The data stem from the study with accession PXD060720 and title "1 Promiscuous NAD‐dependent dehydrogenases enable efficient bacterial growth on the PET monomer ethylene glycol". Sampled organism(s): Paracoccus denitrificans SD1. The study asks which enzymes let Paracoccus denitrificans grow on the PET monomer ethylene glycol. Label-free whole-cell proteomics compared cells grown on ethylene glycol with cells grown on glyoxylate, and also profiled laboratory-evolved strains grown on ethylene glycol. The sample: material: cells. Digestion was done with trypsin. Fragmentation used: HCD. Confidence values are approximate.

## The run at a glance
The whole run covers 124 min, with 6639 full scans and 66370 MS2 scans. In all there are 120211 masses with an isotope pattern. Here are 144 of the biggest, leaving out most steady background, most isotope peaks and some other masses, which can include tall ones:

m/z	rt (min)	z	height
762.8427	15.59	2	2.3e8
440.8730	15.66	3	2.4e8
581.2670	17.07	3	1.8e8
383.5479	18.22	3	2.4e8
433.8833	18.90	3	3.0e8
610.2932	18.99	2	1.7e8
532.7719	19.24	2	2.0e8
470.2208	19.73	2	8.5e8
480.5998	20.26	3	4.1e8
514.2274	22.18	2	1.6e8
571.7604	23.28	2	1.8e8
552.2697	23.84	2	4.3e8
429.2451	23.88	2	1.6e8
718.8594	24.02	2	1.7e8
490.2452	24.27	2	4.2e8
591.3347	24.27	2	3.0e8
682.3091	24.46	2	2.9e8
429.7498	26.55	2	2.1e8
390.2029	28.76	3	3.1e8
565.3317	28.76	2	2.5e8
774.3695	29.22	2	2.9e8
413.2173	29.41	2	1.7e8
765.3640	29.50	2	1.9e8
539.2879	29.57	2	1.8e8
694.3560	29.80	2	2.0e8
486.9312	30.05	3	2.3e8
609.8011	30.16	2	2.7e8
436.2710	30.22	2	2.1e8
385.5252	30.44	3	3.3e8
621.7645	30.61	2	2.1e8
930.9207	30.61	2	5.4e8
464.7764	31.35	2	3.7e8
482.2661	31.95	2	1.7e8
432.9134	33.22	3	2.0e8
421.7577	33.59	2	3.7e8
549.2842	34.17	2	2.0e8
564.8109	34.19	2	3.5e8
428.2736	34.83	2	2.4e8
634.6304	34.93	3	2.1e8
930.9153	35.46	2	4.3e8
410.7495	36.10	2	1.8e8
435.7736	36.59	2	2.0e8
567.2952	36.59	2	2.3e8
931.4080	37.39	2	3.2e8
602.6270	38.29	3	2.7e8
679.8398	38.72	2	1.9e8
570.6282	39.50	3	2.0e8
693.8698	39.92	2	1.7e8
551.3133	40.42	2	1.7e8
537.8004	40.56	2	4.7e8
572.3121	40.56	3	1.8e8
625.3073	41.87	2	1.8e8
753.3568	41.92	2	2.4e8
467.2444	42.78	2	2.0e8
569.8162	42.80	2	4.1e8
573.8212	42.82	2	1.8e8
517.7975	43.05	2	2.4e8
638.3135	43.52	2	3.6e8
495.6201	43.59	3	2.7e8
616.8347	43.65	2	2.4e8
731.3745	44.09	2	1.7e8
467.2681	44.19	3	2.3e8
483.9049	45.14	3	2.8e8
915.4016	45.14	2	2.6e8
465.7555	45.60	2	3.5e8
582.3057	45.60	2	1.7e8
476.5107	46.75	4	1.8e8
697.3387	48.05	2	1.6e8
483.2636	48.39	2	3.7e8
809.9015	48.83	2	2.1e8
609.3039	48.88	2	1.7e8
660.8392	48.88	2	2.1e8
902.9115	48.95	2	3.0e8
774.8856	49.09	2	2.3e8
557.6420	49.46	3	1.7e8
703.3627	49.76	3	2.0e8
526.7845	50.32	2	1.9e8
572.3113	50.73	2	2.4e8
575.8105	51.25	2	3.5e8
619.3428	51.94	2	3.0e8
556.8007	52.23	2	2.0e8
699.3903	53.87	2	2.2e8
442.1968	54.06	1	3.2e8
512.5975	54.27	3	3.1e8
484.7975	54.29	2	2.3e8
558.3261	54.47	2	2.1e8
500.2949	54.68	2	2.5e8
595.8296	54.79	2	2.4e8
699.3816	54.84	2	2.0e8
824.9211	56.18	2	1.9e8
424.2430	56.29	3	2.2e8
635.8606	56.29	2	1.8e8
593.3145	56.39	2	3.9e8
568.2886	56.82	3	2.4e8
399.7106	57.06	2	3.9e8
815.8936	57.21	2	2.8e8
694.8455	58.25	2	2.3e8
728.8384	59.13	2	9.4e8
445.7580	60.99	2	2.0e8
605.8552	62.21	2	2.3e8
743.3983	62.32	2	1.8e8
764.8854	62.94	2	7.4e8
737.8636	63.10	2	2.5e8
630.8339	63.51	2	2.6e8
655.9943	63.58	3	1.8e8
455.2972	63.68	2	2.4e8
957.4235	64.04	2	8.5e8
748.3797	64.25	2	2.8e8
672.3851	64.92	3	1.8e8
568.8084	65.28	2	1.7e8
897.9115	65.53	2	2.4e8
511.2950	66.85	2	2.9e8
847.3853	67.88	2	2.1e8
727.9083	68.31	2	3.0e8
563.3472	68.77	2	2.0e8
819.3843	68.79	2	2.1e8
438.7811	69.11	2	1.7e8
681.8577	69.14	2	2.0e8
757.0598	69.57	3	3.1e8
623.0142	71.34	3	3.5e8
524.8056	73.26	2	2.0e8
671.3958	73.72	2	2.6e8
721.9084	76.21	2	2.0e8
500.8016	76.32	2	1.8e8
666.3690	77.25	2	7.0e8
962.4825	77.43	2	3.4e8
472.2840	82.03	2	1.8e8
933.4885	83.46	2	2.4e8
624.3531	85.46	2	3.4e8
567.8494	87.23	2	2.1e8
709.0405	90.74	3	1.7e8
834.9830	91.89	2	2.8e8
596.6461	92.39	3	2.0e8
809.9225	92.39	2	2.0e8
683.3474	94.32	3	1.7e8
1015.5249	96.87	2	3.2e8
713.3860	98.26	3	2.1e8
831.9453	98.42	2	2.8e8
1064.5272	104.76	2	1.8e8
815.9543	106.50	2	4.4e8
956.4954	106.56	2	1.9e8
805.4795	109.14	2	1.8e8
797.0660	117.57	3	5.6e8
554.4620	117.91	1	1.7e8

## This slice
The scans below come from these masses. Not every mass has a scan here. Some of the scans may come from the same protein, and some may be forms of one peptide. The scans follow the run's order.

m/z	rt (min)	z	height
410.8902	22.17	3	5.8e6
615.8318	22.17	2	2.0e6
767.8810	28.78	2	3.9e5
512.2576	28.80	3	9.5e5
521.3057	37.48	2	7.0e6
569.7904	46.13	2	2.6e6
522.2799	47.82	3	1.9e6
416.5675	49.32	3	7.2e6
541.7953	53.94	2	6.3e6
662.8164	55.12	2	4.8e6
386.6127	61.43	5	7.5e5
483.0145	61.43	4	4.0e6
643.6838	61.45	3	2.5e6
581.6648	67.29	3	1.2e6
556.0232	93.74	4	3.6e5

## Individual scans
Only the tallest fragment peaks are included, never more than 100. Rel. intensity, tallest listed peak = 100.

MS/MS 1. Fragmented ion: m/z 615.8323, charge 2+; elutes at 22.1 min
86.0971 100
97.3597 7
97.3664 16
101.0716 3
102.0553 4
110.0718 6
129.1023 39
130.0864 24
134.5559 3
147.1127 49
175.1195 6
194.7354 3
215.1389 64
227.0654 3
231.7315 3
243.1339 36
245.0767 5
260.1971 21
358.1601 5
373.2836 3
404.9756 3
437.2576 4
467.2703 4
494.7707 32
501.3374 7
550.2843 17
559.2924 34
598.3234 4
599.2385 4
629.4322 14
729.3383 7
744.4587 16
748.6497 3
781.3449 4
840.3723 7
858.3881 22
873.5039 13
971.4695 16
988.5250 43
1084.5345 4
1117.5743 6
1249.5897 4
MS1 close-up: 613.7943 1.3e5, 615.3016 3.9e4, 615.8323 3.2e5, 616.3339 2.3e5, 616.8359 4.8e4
First choice: LEDEDKQILK
Estimated confidence: near certain
Protein: FeS assembly ATPase SufC (Pden_3966, A1B938)
Assigned peaks: y1 at 147.11, y2 at 260.20, y3 at 373.28, y4 at 501.34, y5 at 629.43, y6 at 744.46, y7 at 873.50, y7^2 at 437.26, y8 at 988.53, y8^2 at 494.77, y9 at 1117.57, y9^2 at 559.29, b2 at 243.13, b3 at 358.16, b7 at 858.39, b8 at 971.47, b9 at 1084.53, y1-H2O at 129.10, y1-NH3 at 130.09, y9-H2O^2 at 550.28, b7-H2O at 840.37, a2 at 215.14, ED-H2O internal at 227.07, ED internal at 245.08, imm(L/I) at 86.10, imm(Q) at 101.07, imm(E) at 102.06

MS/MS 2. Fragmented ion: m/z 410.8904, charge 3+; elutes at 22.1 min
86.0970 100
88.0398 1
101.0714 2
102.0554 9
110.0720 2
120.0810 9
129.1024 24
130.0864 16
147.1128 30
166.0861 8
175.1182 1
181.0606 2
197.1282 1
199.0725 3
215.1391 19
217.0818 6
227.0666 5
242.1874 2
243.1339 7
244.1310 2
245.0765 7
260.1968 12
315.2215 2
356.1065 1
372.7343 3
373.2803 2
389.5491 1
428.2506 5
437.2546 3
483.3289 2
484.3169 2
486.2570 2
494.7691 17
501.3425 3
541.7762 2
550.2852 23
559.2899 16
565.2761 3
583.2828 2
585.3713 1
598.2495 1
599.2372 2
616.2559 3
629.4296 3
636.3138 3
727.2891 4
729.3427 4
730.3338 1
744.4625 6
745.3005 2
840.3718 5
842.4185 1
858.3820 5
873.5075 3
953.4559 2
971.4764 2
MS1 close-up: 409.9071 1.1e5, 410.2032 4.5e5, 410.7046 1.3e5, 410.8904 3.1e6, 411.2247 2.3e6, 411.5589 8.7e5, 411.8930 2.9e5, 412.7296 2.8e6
Same neutral mass as scan 1, at another charge and at about the same time. Recurring here: scan 1's y3, y4, y5, y6, y7, y7^2, y8^2 and y9^2.
First choice: LEDEDKQILK
Estimated confidence: near certain
Protein: FeS assembly ATPase SufC (Pden_3966, A1B938)
Assigned peaks: y1 at 147.11, y2 at 260.20, y3 at 373.28, y4 at 501.34, y5 at 629.43, y5^2 at 315.22, y6 at 744.46, y6^2 at 372.73, y7 at 873.51, y7^2 at 437.25, y8^2 at 494.77, y9^2 at 559.29, b2 at 243.13, b6 at 730.33, b7 at 858.38, b8 at 971.48, y1-H2O at 129.10, y1-NH3 at 130.09, y2-H2O at 242.19, y4-H2O at 483.33, y4-NH3 at 484.32, y7-H2O^2 at 428.25, y8-NH3^2 at 486.26, y9-H2O^2 at 550.29, b7-H2O at 840.37, b8-H2O at 953.46, a2 at 215.14, ED-CO internal at 217.08, ED-H2O internal at 227.07, DK internal at 244.13, ED internal at 245.08, imm(L/I) at 86.10, imm(D) at 88.04, imm(Q) at 101.07, imm(E) at 102.06

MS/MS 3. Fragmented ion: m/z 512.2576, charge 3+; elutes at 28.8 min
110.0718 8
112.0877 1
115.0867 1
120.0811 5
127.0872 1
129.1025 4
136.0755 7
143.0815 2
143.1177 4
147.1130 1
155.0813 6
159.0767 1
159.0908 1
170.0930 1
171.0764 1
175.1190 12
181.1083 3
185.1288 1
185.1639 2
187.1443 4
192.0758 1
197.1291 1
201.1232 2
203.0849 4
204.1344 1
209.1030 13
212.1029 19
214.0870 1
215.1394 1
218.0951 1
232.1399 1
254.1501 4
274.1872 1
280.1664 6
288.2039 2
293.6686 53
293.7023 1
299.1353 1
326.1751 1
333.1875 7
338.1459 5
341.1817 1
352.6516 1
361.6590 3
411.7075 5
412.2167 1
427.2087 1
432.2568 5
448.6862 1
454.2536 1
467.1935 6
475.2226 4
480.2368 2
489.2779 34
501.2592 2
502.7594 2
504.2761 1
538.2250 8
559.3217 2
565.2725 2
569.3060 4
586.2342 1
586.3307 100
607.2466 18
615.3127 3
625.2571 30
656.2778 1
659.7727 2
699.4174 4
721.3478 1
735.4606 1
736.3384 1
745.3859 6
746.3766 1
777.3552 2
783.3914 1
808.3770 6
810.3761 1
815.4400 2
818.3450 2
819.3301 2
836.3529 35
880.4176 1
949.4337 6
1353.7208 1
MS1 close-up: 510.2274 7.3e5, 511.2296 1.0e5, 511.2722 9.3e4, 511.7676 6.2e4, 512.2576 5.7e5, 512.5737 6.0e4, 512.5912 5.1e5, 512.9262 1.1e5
First choice: AHEEASPNLPGVSAR
Estimated confidence: near certain
Protein: Peptide deformylase-like (Pden_0645, A1AZR3)
Assigned peaks: y1 at 175.12, y3 at 333.19, y4 at 432.26, y5 at 489.28, y6 at 586.33, y6^2 at 293.67, y7 at 699.42, b2 at 209.10, b3 at 338.15, b4 at 467.19, b5 at 538.23, b6 at 625.26, b7^2 at 361.66, b8 at 836.35, b9 at 949.43, b9^2 at 475.22, y6-NH3 at 569.31, b6-H2O at 607.25, b7-H2O^2 at 352.65, b8-H2O at 818.35, b8-NH3 at 819.33, a2 at 181.11, PG-CO internal at 127.09, PG internal at 155.08, AS internal at 159.08, PN internal at 212.10, PGV internal at 254.15, SPN internal at 299.14, PGVS internal at 341.18, SPNL internal at 412.22, imm(H) at 110.07, imm(R-NH3) at 112.09

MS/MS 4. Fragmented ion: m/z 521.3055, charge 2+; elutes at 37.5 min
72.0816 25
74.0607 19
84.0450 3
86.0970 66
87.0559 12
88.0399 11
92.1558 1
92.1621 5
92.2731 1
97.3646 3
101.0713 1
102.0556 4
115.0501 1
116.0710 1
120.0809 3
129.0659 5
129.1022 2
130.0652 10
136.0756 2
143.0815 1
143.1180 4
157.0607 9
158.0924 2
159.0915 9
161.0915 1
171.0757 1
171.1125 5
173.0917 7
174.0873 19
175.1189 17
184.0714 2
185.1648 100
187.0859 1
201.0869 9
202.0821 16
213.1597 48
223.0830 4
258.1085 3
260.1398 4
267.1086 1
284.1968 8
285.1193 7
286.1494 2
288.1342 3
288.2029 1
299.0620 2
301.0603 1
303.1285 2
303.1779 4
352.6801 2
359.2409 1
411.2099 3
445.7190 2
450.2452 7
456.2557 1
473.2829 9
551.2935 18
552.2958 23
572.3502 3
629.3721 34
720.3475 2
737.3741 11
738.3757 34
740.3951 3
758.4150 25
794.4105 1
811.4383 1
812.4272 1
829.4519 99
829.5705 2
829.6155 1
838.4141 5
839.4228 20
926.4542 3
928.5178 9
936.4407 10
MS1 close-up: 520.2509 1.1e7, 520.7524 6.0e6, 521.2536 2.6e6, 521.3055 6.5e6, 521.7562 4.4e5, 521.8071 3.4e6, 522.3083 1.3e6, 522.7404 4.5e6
First choice: LVAEGVNALR
Estimated confidence: near certain
Protein: FeS assembly ATPase SufC (Pden_3966, A1B938)
Assigned peaks: y1 at 175.12, y2 at 288.20, y3 at 359.24, y4 at 473.28, y5 at 572.35, y6 at 629.37, y7 at 758.42, y8 at 829.45, y9 at 928.52, b2 at 213.16, b3 at 284.20, y1-NH3 at 158.09, y4-NH3 at 456.26, y8-H2O at 811.44, y8-NH3 at 812.43, a2 at 185.16, VA-CO internal at 143.12, VA internal at 171.11, AE-CO internal at 173.09, AE internal at 201.09, AEG internal at 258.11, imm(V) at 72.08, imm(E-H2O) at 84.05, imm(L/I) at 86.10, imm(N) at 87.06, imm(E) at 102.06
Probable co-eluting peptide: NSTWTFQR [z=2] - b2 at 202.08, b3 at 303.13, y2 at 303.18, y3 at 450.25, y4 at 551.29, y5 at 737.37

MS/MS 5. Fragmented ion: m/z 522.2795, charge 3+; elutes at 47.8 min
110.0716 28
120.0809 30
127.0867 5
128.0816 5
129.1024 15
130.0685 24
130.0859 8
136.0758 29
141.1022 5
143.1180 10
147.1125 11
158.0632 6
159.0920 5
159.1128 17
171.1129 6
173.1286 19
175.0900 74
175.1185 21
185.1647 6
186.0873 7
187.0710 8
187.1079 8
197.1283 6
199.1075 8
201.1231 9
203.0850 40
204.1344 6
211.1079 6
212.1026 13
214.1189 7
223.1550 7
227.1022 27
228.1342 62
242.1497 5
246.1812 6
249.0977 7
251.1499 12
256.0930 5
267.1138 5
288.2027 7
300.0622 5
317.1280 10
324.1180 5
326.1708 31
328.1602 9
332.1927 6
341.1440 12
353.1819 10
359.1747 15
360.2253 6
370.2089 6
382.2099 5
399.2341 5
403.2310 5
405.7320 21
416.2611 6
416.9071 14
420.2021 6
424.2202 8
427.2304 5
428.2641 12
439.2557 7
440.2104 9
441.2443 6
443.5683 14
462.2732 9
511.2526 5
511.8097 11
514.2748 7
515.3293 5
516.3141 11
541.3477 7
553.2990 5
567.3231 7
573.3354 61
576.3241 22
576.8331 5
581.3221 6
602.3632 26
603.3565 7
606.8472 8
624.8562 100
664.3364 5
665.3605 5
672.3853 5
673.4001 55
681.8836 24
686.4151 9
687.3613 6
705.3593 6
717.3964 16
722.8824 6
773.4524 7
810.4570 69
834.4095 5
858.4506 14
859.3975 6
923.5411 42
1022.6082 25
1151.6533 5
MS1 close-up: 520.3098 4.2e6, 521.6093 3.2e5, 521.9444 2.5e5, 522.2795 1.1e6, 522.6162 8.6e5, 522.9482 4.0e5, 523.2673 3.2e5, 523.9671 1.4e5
First choice: MANPEVLHASVQLR
Estimated confidence: near certain
Protein: Peptide deformylase-like (Pden_0645, A1AZR3)
Assigned peaks: y1 at 175.12, y2 at 288.20, y3 at 416.26, y4 at 515.33, y5 at 602.36, y6 at 673.40, y7 at 810.46, y7^2 at 405.73, y8 at 923.54, y8^2 at 462.27, y9 at 1022.61, y9^2 at 511.81, y10 at 1151.65, y10^2 at 576.32, y11^2 at 624.86, y11^3 at 416.91, y12^2 at 681.88, y13^2 at 717.40, b2 at 203.09, b3 at 317.13, y3-NH3 at 399.23, y10-H2O^2 at 567.32, a2 at 175.09, SV-CO internal at 159.11, AN internal at 186.09, SV internal at 187.11, PE-CO internal at 199.11, NP internal at 212.10, LH-CO internal at 223.16, PE internal at 227.10, VQ internal at 228.13, QL internal at 242.15, LH internal at 251.15, PEV internal at 326.17, NPE internal at 341.14, PEVL internal at 439.26, NPEV internal at 440.21, imm(H) at 110.07

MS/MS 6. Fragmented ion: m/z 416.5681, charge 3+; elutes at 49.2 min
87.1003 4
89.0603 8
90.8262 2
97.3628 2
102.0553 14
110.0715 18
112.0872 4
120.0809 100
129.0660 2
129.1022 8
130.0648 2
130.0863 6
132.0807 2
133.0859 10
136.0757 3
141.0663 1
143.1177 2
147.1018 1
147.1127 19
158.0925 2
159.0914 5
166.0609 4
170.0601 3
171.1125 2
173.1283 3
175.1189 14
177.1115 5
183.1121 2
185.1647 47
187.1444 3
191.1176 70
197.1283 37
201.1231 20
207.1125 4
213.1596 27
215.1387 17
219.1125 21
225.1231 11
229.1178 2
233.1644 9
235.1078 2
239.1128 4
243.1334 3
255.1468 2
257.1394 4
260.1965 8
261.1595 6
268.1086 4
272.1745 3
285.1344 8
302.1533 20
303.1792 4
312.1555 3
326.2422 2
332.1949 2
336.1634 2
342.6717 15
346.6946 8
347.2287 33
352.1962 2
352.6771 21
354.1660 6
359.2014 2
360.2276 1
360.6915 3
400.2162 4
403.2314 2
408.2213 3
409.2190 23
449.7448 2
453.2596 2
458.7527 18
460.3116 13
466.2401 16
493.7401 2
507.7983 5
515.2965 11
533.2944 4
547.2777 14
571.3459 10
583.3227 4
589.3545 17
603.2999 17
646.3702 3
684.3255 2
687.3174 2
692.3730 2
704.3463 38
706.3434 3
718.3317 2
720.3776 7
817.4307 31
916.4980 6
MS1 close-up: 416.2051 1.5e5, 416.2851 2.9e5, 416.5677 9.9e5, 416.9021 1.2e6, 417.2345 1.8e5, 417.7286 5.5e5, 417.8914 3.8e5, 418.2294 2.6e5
First choice: AFLVITHYQR
Estimated confidence: near certain
Protein: FeS assembly ATPase SufC (Pden_3966, A1B938)
Assigned peaks: y1 at 175.12, y2 at 303.18, y3 at 466.24, y4 at 603.30, y4^2 at 302.15, y5 at 704.35, y5^2 at 352.68, y6 at 817.43, y6^2 at 409.22, y7 at 916.50, y7^2 at 458.75, y8^2 at 515.30, b2 at 219.11, b3 at 332.19, y1-NH3 at 158.09, y5-NH3 at 687.32, y6-H2O^2 at 400.22, y7-H2O^2 at 449.74, a2 at 191.12, LV-CO internal at 185.16, IT-CO internal at 187.14, IT-H2O internal at 197.13, LV internal at 213.16, IT internal at 215.14, FL-CO internal at 233.16, TH internal at 239.11, FL internal at 261.16, LVI internal at 326.24, ITH internal at 352.20, FLV internal at 360.23, imm(H) at 110.07, imm(R-NH3) at 112.09, imm(F) at 120.08, imm(Y) at 136.08

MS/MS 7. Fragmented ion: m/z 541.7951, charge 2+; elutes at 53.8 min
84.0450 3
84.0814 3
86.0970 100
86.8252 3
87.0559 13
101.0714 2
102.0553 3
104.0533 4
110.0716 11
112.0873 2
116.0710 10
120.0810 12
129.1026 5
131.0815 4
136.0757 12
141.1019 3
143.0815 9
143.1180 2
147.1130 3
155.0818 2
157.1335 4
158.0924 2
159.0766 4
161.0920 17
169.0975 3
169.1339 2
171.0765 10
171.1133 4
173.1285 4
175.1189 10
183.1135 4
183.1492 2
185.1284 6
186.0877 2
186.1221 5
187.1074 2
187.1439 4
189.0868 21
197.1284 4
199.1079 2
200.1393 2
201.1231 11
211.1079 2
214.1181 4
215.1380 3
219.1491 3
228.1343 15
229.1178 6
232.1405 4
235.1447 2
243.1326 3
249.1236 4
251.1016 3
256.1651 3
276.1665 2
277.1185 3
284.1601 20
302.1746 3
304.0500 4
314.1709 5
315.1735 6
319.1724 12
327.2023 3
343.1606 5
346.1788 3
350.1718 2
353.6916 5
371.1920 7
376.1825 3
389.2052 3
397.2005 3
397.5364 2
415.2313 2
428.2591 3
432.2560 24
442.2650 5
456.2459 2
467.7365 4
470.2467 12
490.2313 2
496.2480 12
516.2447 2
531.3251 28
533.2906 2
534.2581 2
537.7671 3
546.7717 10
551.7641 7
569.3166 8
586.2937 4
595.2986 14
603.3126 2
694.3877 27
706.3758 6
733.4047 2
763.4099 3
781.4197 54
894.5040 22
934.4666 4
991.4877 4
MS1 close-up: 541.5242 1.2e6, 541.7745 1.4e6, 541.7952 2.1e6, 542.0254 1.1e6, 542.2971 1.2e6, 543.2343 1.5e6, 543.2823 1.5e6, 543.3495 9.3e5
First choice: STLSYVLSGR
Estimated confidence: near certain
Protein: FeS assembly ATPase SufC (Pden_3966, A1B938)
Assigned peaks: y1 at 175.12, y2 at 232.14, y3 at 319.17, y4 at 432.26, y5 at 531.33, y6 at 694.39, y7 at 781.42, y8 at 894.50, b2 at 189.09, b3 at 302.17, b4 at 389.21, y1-NH3 at 158.09, y4-NH3 at 415.23, y7-H2O at 763.41, b2-H2O at 171.08, b3-H2O at 284.16, b4-H2O at 371.19, b5-H2O at 534.26, a2 at 161.09, LS-CO internal at 173.13, LS-H2O internal at 183.11, TL-CO internal at 187.14, TL-H2O internal at 197.13, LS internal at 201.12, TL internal at 215.14, SY internal at 251.10, SYV internal at 350.17, imm(L/I) at 86.10, imm(R-NH3) at 112.09, imm(Y) at 136.08
Probable co-eluting peptide: INVEFVSANPTGPMHVGHTR [z=4] - b2 at 228.13, y2 at 276.17, b3 at 327.20, b4 at 456.25, y4 at 470.25, y5 at 569.32, b5 at 603.31, y6 at 706.38, y8 at 934.47, y9 at 991.49

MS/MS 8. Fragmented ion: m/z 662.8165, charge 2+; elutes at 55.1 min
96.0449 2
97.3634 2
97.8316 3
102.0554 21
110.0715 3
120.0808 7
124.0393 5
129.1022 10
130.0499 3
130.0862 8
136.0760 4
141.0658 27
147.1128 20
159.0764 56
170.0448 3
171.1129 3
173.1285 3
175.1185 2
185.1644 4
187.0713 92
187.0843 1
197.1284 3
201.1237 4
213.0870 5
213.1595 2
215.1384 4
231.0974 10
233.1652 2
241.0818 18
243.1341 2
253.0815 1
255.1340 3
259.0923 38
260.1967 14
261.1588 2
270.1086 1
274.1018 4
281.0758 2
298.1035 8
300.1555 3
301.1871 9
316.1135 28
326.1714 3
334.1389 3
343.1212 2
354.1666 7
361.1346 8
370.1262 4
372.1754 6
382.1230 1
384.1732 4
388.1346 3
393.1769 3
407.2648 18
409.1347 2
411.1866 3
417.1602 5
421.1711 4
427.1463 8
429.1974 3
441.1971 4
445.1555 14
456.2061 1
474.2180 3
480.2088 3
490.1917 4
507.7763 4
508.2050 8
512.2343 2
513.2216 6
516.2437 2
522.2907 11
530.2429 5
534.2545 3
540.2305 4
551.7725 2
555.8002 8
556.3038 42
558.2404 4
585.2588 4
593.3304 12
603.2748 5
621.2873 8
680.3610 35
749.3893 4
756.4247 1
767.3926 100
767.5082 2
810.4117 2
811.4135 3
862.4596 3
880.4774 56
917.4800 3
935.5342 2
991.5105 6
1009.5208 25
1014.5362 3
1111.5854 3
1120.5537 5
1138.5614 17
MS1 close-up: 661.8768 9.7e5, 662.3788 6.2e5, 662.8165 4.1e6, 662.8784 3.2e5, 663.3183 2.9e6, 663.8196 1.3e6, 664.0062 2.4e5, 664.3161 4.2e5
First choice: GEEELSSADFLK
Estimated confidence: near certain
Protein: FeS assembly ATPase SufC (Pden_3966, A1B938)
Assigned peaks: y1 at 147.11, y2 at 260.20, y3 at 407.26, y4 at 522.29, y5 at 593.33, y6 at 680.36, y7 at 767.39, y8 at 880.48, y9 at 1009.52, y10 at 1138.56, b2 at 187.07, b3 at 316.11, b4 at 445.16, b5 at 558.24, y1-H2O at 129.10, y1-NH3 at 130.09, y7-H2O at 749.39, y8-H2O at 862.46, y9-H2O at 991.51, y10-H2O at 1120.55, b3-H2O at 298.10, b4-H2O at 427.15, b5-H2O at 540.23, a2 at 159.08, a4 at 417.16, a5 at 530.24, LS-CO internal at 173.13, LS internal at 201.12, EL-CO internal at 215.14, EE-CO internal at 231.10, FL-CO internal at 233.17, EE-H2O internal at 241.08, EL internal at 243.13, EE internal at 259.09, FL internal at 261.16, SAD internal at 274.10, ADF internal at 334.14, EEL-H2O internal at 354.17, SSAD internal at 361.13, EEE-H2O internal at 370.13, EEL internal at 372.18, EEE internal at 388.13, SADF internal at 421.17, imm(E) at 102.06, imm(F) at 120.08

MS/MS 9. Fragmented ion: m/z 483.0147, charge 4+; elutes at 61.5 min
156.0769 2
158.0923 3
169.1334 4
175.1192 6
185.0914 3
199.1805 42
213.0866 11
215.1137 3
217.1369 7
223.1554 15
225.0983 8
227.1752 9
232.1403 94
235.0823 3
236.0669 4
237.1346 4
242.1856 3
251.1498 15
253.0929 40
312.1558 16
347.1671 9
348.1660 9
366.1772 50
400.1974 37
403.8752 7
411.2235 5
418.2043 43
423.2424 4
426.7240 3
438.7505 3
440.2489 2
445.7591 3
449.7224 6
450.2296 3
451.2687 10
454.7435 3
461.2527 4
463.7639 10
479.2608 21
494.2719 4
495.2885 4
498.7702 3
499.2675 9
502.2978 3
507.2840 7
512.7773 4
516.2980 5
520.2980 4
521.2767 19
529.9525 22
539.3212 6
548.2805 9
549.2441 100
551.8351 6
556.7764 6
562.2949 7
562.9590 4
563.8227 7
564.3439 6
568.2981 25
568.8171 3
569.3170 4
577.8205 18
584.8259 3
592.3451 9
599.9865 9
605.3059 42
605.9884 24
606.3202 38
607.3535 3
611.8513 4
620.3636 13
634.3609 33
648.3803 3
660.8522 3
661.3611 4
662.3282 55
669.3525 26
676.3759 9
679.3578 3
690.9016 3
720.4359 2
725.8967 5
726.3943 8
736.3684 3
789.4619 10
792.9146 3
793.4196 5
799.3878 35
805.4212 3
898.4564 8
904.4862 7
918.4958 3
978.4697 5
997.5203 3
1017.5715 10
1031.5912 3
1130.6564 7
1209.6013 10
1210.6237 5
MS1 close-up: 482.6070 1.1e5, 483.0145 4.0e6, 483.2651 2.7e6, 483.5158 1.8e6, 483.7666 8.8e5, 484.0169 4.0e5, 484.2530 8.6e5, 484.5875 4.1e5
First choice: LLDHIKPDVVHIMADGR
Estimated confidence: near certain
Protein: FeS assembly ATPase SufC (Pden_3966, A1B938)
Assigned peaks: y1 at 175.12, y2 at 232.14, y3 at 347.17, y4 at 418.20, y5 at 549.24, y6 at 662.33, y7 at 799.39, y7^2 at 400.20, y8 at 898.46, y9 at 997.52, y9^2 at 499.27, y10^2 at 556.78, y11 at 1209.60, y11^2 at 605.31, y11^3 at 403.88, y12^2 at 669.35, y13^2 at 725.90, y14^3 at 529.95, y15^3 at 568.30, y16^3 at 605.99, y16^4 at 454.74, b2 at 227.18, b4 at 479.26, b5 at 592.35, b6 at 720.44, b9 at 1031.59, b9^2 at 516.30, b10 at 1130.66, b11^2 at 634.36, b11^3 at 423.24, b12^2 at 690.90, y1-NH3 at 158.09, y2-NH3 at 215.11, b4-H2O at 461.25, a2 at 199.18, a4 at 451.27, PD-CO internal at 185.09, PD internal at 213.09, HI-CO internal at 223.16, DH-CO internal at 225.10, VH internal at 237.13, IK internal at 242.19, HI internal at 251.15, DH internal at 253.09, PDV internal at 312.16, LDH internal at 366.18, PDVV internal at 411.22, KPDV internal at 440.25, DHIK internal at 494.27, PDVVH internal at 548.28, y16^3 iso1 at 606.32, y13^2 iso1 at 726.39

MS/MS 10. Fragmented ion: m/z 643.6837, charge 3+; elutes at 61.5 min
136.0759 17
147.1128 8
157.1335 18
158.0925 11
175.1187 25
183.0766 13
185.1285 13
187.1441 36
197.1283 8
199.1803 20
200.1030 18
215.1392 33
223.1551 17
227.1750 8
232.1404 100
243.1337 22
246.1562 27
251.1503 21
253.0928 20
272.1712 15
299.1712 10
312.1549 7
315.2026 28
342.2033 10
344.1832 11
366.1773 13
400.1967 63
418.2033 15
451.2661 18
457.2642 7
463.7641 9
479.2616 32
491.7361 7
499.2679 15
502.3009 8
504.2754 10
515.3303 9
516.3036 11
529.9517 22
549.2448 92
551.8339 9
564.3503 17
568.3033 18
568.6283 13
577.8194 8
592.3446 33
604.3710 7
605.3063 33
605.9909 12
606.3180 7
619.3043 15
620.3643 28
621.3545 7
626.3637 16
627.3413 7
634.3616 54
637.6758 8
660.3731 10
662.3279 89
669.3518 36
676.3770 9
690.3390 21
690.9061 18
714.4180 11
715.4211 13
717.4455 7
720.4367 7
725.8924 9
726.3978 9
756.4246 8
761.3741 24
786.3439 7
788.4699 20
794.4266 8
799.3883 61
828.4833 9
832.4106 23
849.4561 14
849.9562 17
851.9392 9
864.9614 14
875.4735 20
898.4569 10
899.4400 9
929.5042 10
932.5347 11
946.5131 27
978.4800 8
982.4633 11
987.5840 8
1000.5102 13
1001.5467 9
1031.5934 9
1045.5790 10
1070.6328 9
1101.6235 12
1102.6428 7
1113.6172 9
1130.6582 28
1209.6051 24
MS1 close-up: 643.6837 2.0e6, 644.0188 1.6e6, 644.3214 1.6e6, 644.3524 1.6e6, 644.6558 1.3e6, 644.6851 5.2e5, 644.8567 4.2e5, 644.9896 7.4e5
The same neutral mass as scan 9, at another charge and at about the same time. Recurring here: that scan's y8, y9^2, y11, y11^2, y12^2, y13^2, y14^3 and y16^3.
First choice: LLDHIKPDVVHIMADGR
Estimated confidence: near certain
Protein: FeS assembly ATPase SufC (Pden_3966, A1B938)
Assigned peaks: y1 at 175.12, y2 at 232.14, y4 at 418.20, y5 at 549.24, y6 at 662.33, y7 at 799.39, y7^2 at 400.20, y8 at 898.46, y9^2 at 499.27, y11 at 1209.61, y11^2 at 605.31, y12^2 at 669.35, y13^2 at 725.89, y14^2 at 794.43, y14^3 at 529.95, y15^2 at 851.94, y16^3 at 605.99, b2 at 227.18, b3 at 342.20, b4 at 479.26, b5 at 592.34, b6 at 720.44, b9 at 1031.59, b9^2 at 516.30, b10 at 1130.66, b11^2 at 634.36, b12^2 at 690.91, b13^2 at 756.42, b15^2 at 849.46, y1-NH3 at 158.09, a2 at 199.18, a4 at 451.27, a5 at 564.35, precursor-H2O^3 at 637.68, HI-CO internal at 223.16, HI internal at 251.15, DH internal at 253.09, PDV internal at 312.15, LDH internal at 366.18, y13^2 iso1 at 726.40, b15^2 iso1 at 849.96
Probable co-eluting peptide: AINAQALITGSVK [z=2] - y1 at 147.11, b2 at 185.13, b3 at 299.17, y6 at 604.37, y10 at 987.58, y11 at 1101.62

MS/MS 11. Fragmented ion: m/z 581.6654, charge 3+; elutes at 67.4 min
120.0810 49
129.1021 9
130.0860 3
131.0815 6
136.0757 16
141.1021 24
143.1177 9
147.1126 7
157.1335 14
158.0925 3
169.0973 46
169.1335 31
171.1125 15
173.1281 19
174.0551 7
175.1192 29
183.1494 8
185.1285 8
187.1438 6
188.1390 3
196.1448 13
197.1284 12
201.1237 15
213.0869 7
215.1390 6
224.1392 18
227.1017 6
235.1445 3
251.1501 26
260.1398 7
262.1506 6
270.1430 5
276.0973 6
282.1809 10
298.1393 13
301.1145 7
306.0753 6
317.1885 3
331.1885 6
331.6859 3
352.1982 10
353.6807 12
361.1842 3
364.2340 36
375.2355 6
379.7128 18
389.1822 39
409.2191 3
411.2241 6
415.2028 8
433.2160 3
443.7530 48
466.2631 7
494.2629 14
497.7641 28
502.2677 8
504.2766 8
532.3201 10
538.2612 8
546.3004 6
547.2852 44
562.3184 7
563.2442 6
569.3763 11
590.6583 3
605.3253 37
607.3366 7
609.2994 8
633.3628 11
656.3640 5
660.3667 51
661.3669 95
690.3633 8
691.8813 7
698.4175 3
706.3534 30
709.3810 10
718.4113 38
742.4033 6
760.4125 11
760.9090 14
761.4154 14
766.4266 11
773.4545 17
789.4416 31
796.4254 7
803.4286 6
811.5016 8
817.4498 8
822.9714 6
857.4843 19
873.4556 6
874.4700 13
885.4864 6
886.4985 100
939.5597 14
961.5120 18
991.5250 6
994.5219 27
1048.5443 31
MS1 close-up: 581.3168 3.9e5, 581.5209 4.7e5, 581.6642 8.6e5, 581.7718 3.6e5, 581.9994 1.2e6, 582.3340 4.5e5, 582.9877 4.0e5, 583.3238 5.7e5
First choice: LHLPAEPVPAITETVR
Estimated confidence: near certain
Protein: Peptide deformylase-like (Pden_0645, A1AZR3)
Assigned peaks: y1 at 175.12, y3 at 375.24, y4 at 504.28, y5 at 605.33, y6 at 718.41, y7 at 789.44, y8 at 886.50, y8^2 at 443.75, b2 at 251.15, b3 at 364.23, b5 at 532.32, b6 at 661.37, b6^2 at 331.19, b7^2 at 379.71, b8 at 857.48, y1-NH3 at 158.09, LPA internal at 282.18, PAE internal at 298.14, LPAE internal at 411.22, PAEPV internal at 494.26

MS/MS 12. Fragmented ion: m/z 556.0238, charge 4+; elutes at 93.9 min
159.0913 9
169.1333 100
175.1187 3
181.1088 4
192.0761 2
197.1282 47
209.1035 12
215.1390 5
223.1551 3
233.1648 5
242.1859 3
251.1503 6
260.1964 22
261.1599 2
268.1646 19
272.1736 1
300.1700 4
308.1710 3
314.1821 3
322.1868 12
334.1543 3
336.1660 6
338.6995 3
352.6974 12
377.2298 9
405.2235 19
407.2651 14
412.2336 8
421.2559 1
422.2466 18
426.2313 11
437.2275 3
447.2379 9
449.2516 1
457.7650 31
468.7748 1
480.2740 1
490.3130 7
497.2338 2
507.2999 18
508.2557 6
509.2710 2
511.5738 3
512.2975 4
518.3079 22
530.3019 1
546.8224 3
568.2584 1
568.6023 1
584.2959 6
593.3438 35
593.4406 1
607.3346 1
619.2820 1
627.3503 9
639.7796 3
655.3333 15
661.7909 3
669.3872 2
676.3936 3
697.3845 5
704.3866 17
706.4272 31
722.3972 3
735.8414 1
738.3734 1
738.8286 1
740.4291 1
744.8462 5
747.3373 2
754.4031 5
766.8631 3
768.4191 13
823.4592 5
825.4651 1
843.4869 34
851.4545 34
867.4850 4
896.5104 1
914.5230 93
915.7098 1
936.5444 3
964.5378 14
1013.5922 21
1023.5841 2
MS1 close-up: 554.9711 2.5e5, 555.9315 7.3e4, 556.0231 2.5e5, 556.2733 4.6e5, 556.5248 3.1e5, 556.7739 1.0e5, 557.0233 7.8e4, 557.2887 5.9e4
First choice: no peptide assigned

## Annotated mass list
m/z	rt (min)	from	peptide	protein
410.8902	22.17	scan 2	LEDEDKQILK	FeS assembly ATPase SufC (A1B938)
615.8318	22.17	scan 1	LEDEDKQILK	FeS assembly ATPase SufC (A1B938)
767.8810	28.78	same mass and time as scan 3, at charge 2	AHEEASPNLPGVSAR	Peptide deformylase-like (A1AZR3)
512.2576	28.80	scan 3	AHEEASPNLPGVSAR	Peptide deformylase-like (A1AZR3)
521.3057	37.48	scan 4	LVAEGVNALR	FeS assembly ATPase SufC (A1B938)
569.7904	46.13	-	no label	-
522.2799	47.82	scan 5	MANPEVLHASVQLR	Peptide deformylase-like (A1AZR3)
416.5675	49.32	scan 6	AFLVITHYQR	FeS assembly ATPase SufC (A1B938)
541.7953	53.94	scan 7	STLSYVLSGR	FeS assembly ATPase SufC (A1B938)
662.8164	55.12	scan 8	GEEELSSADFLK	FeS assembly ATPase SufC (A1B938)
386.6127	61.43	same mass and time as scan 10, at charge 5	LLDHIKPDVVHIMADGR	FeS assembly ATPase SufC (A1B938)
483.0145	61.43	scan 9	LLDHIKPDVVHIMADGR	FeS assembly ATPase SufC (A1B938)
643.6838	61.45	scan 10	LLDHIKPDVVHIMADGR	FeS assembly ATPase SufC (A1B938)
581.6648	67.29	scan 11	LHLPAEPVPAITETVR	Peptide deformylase-like (A1AZR3)
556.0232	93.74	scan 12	no label	-

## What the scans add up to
- Scans 1, 2, 4, 6, 7, 8, 9 and 10: 6 peptides of FeS assembly ATPase SufC (Pden_3966, A1B938). These scans cover residues 11-20, 43-52, 113-124, 185-194 and 199-225 of its 251 residues.
- Scans 3, 5 and 11: 3 peptides of Peptide deformylase-like (Pden_0645, A1AZR3). These scans cover residues 14-29 and 73-101 of its 166 residues.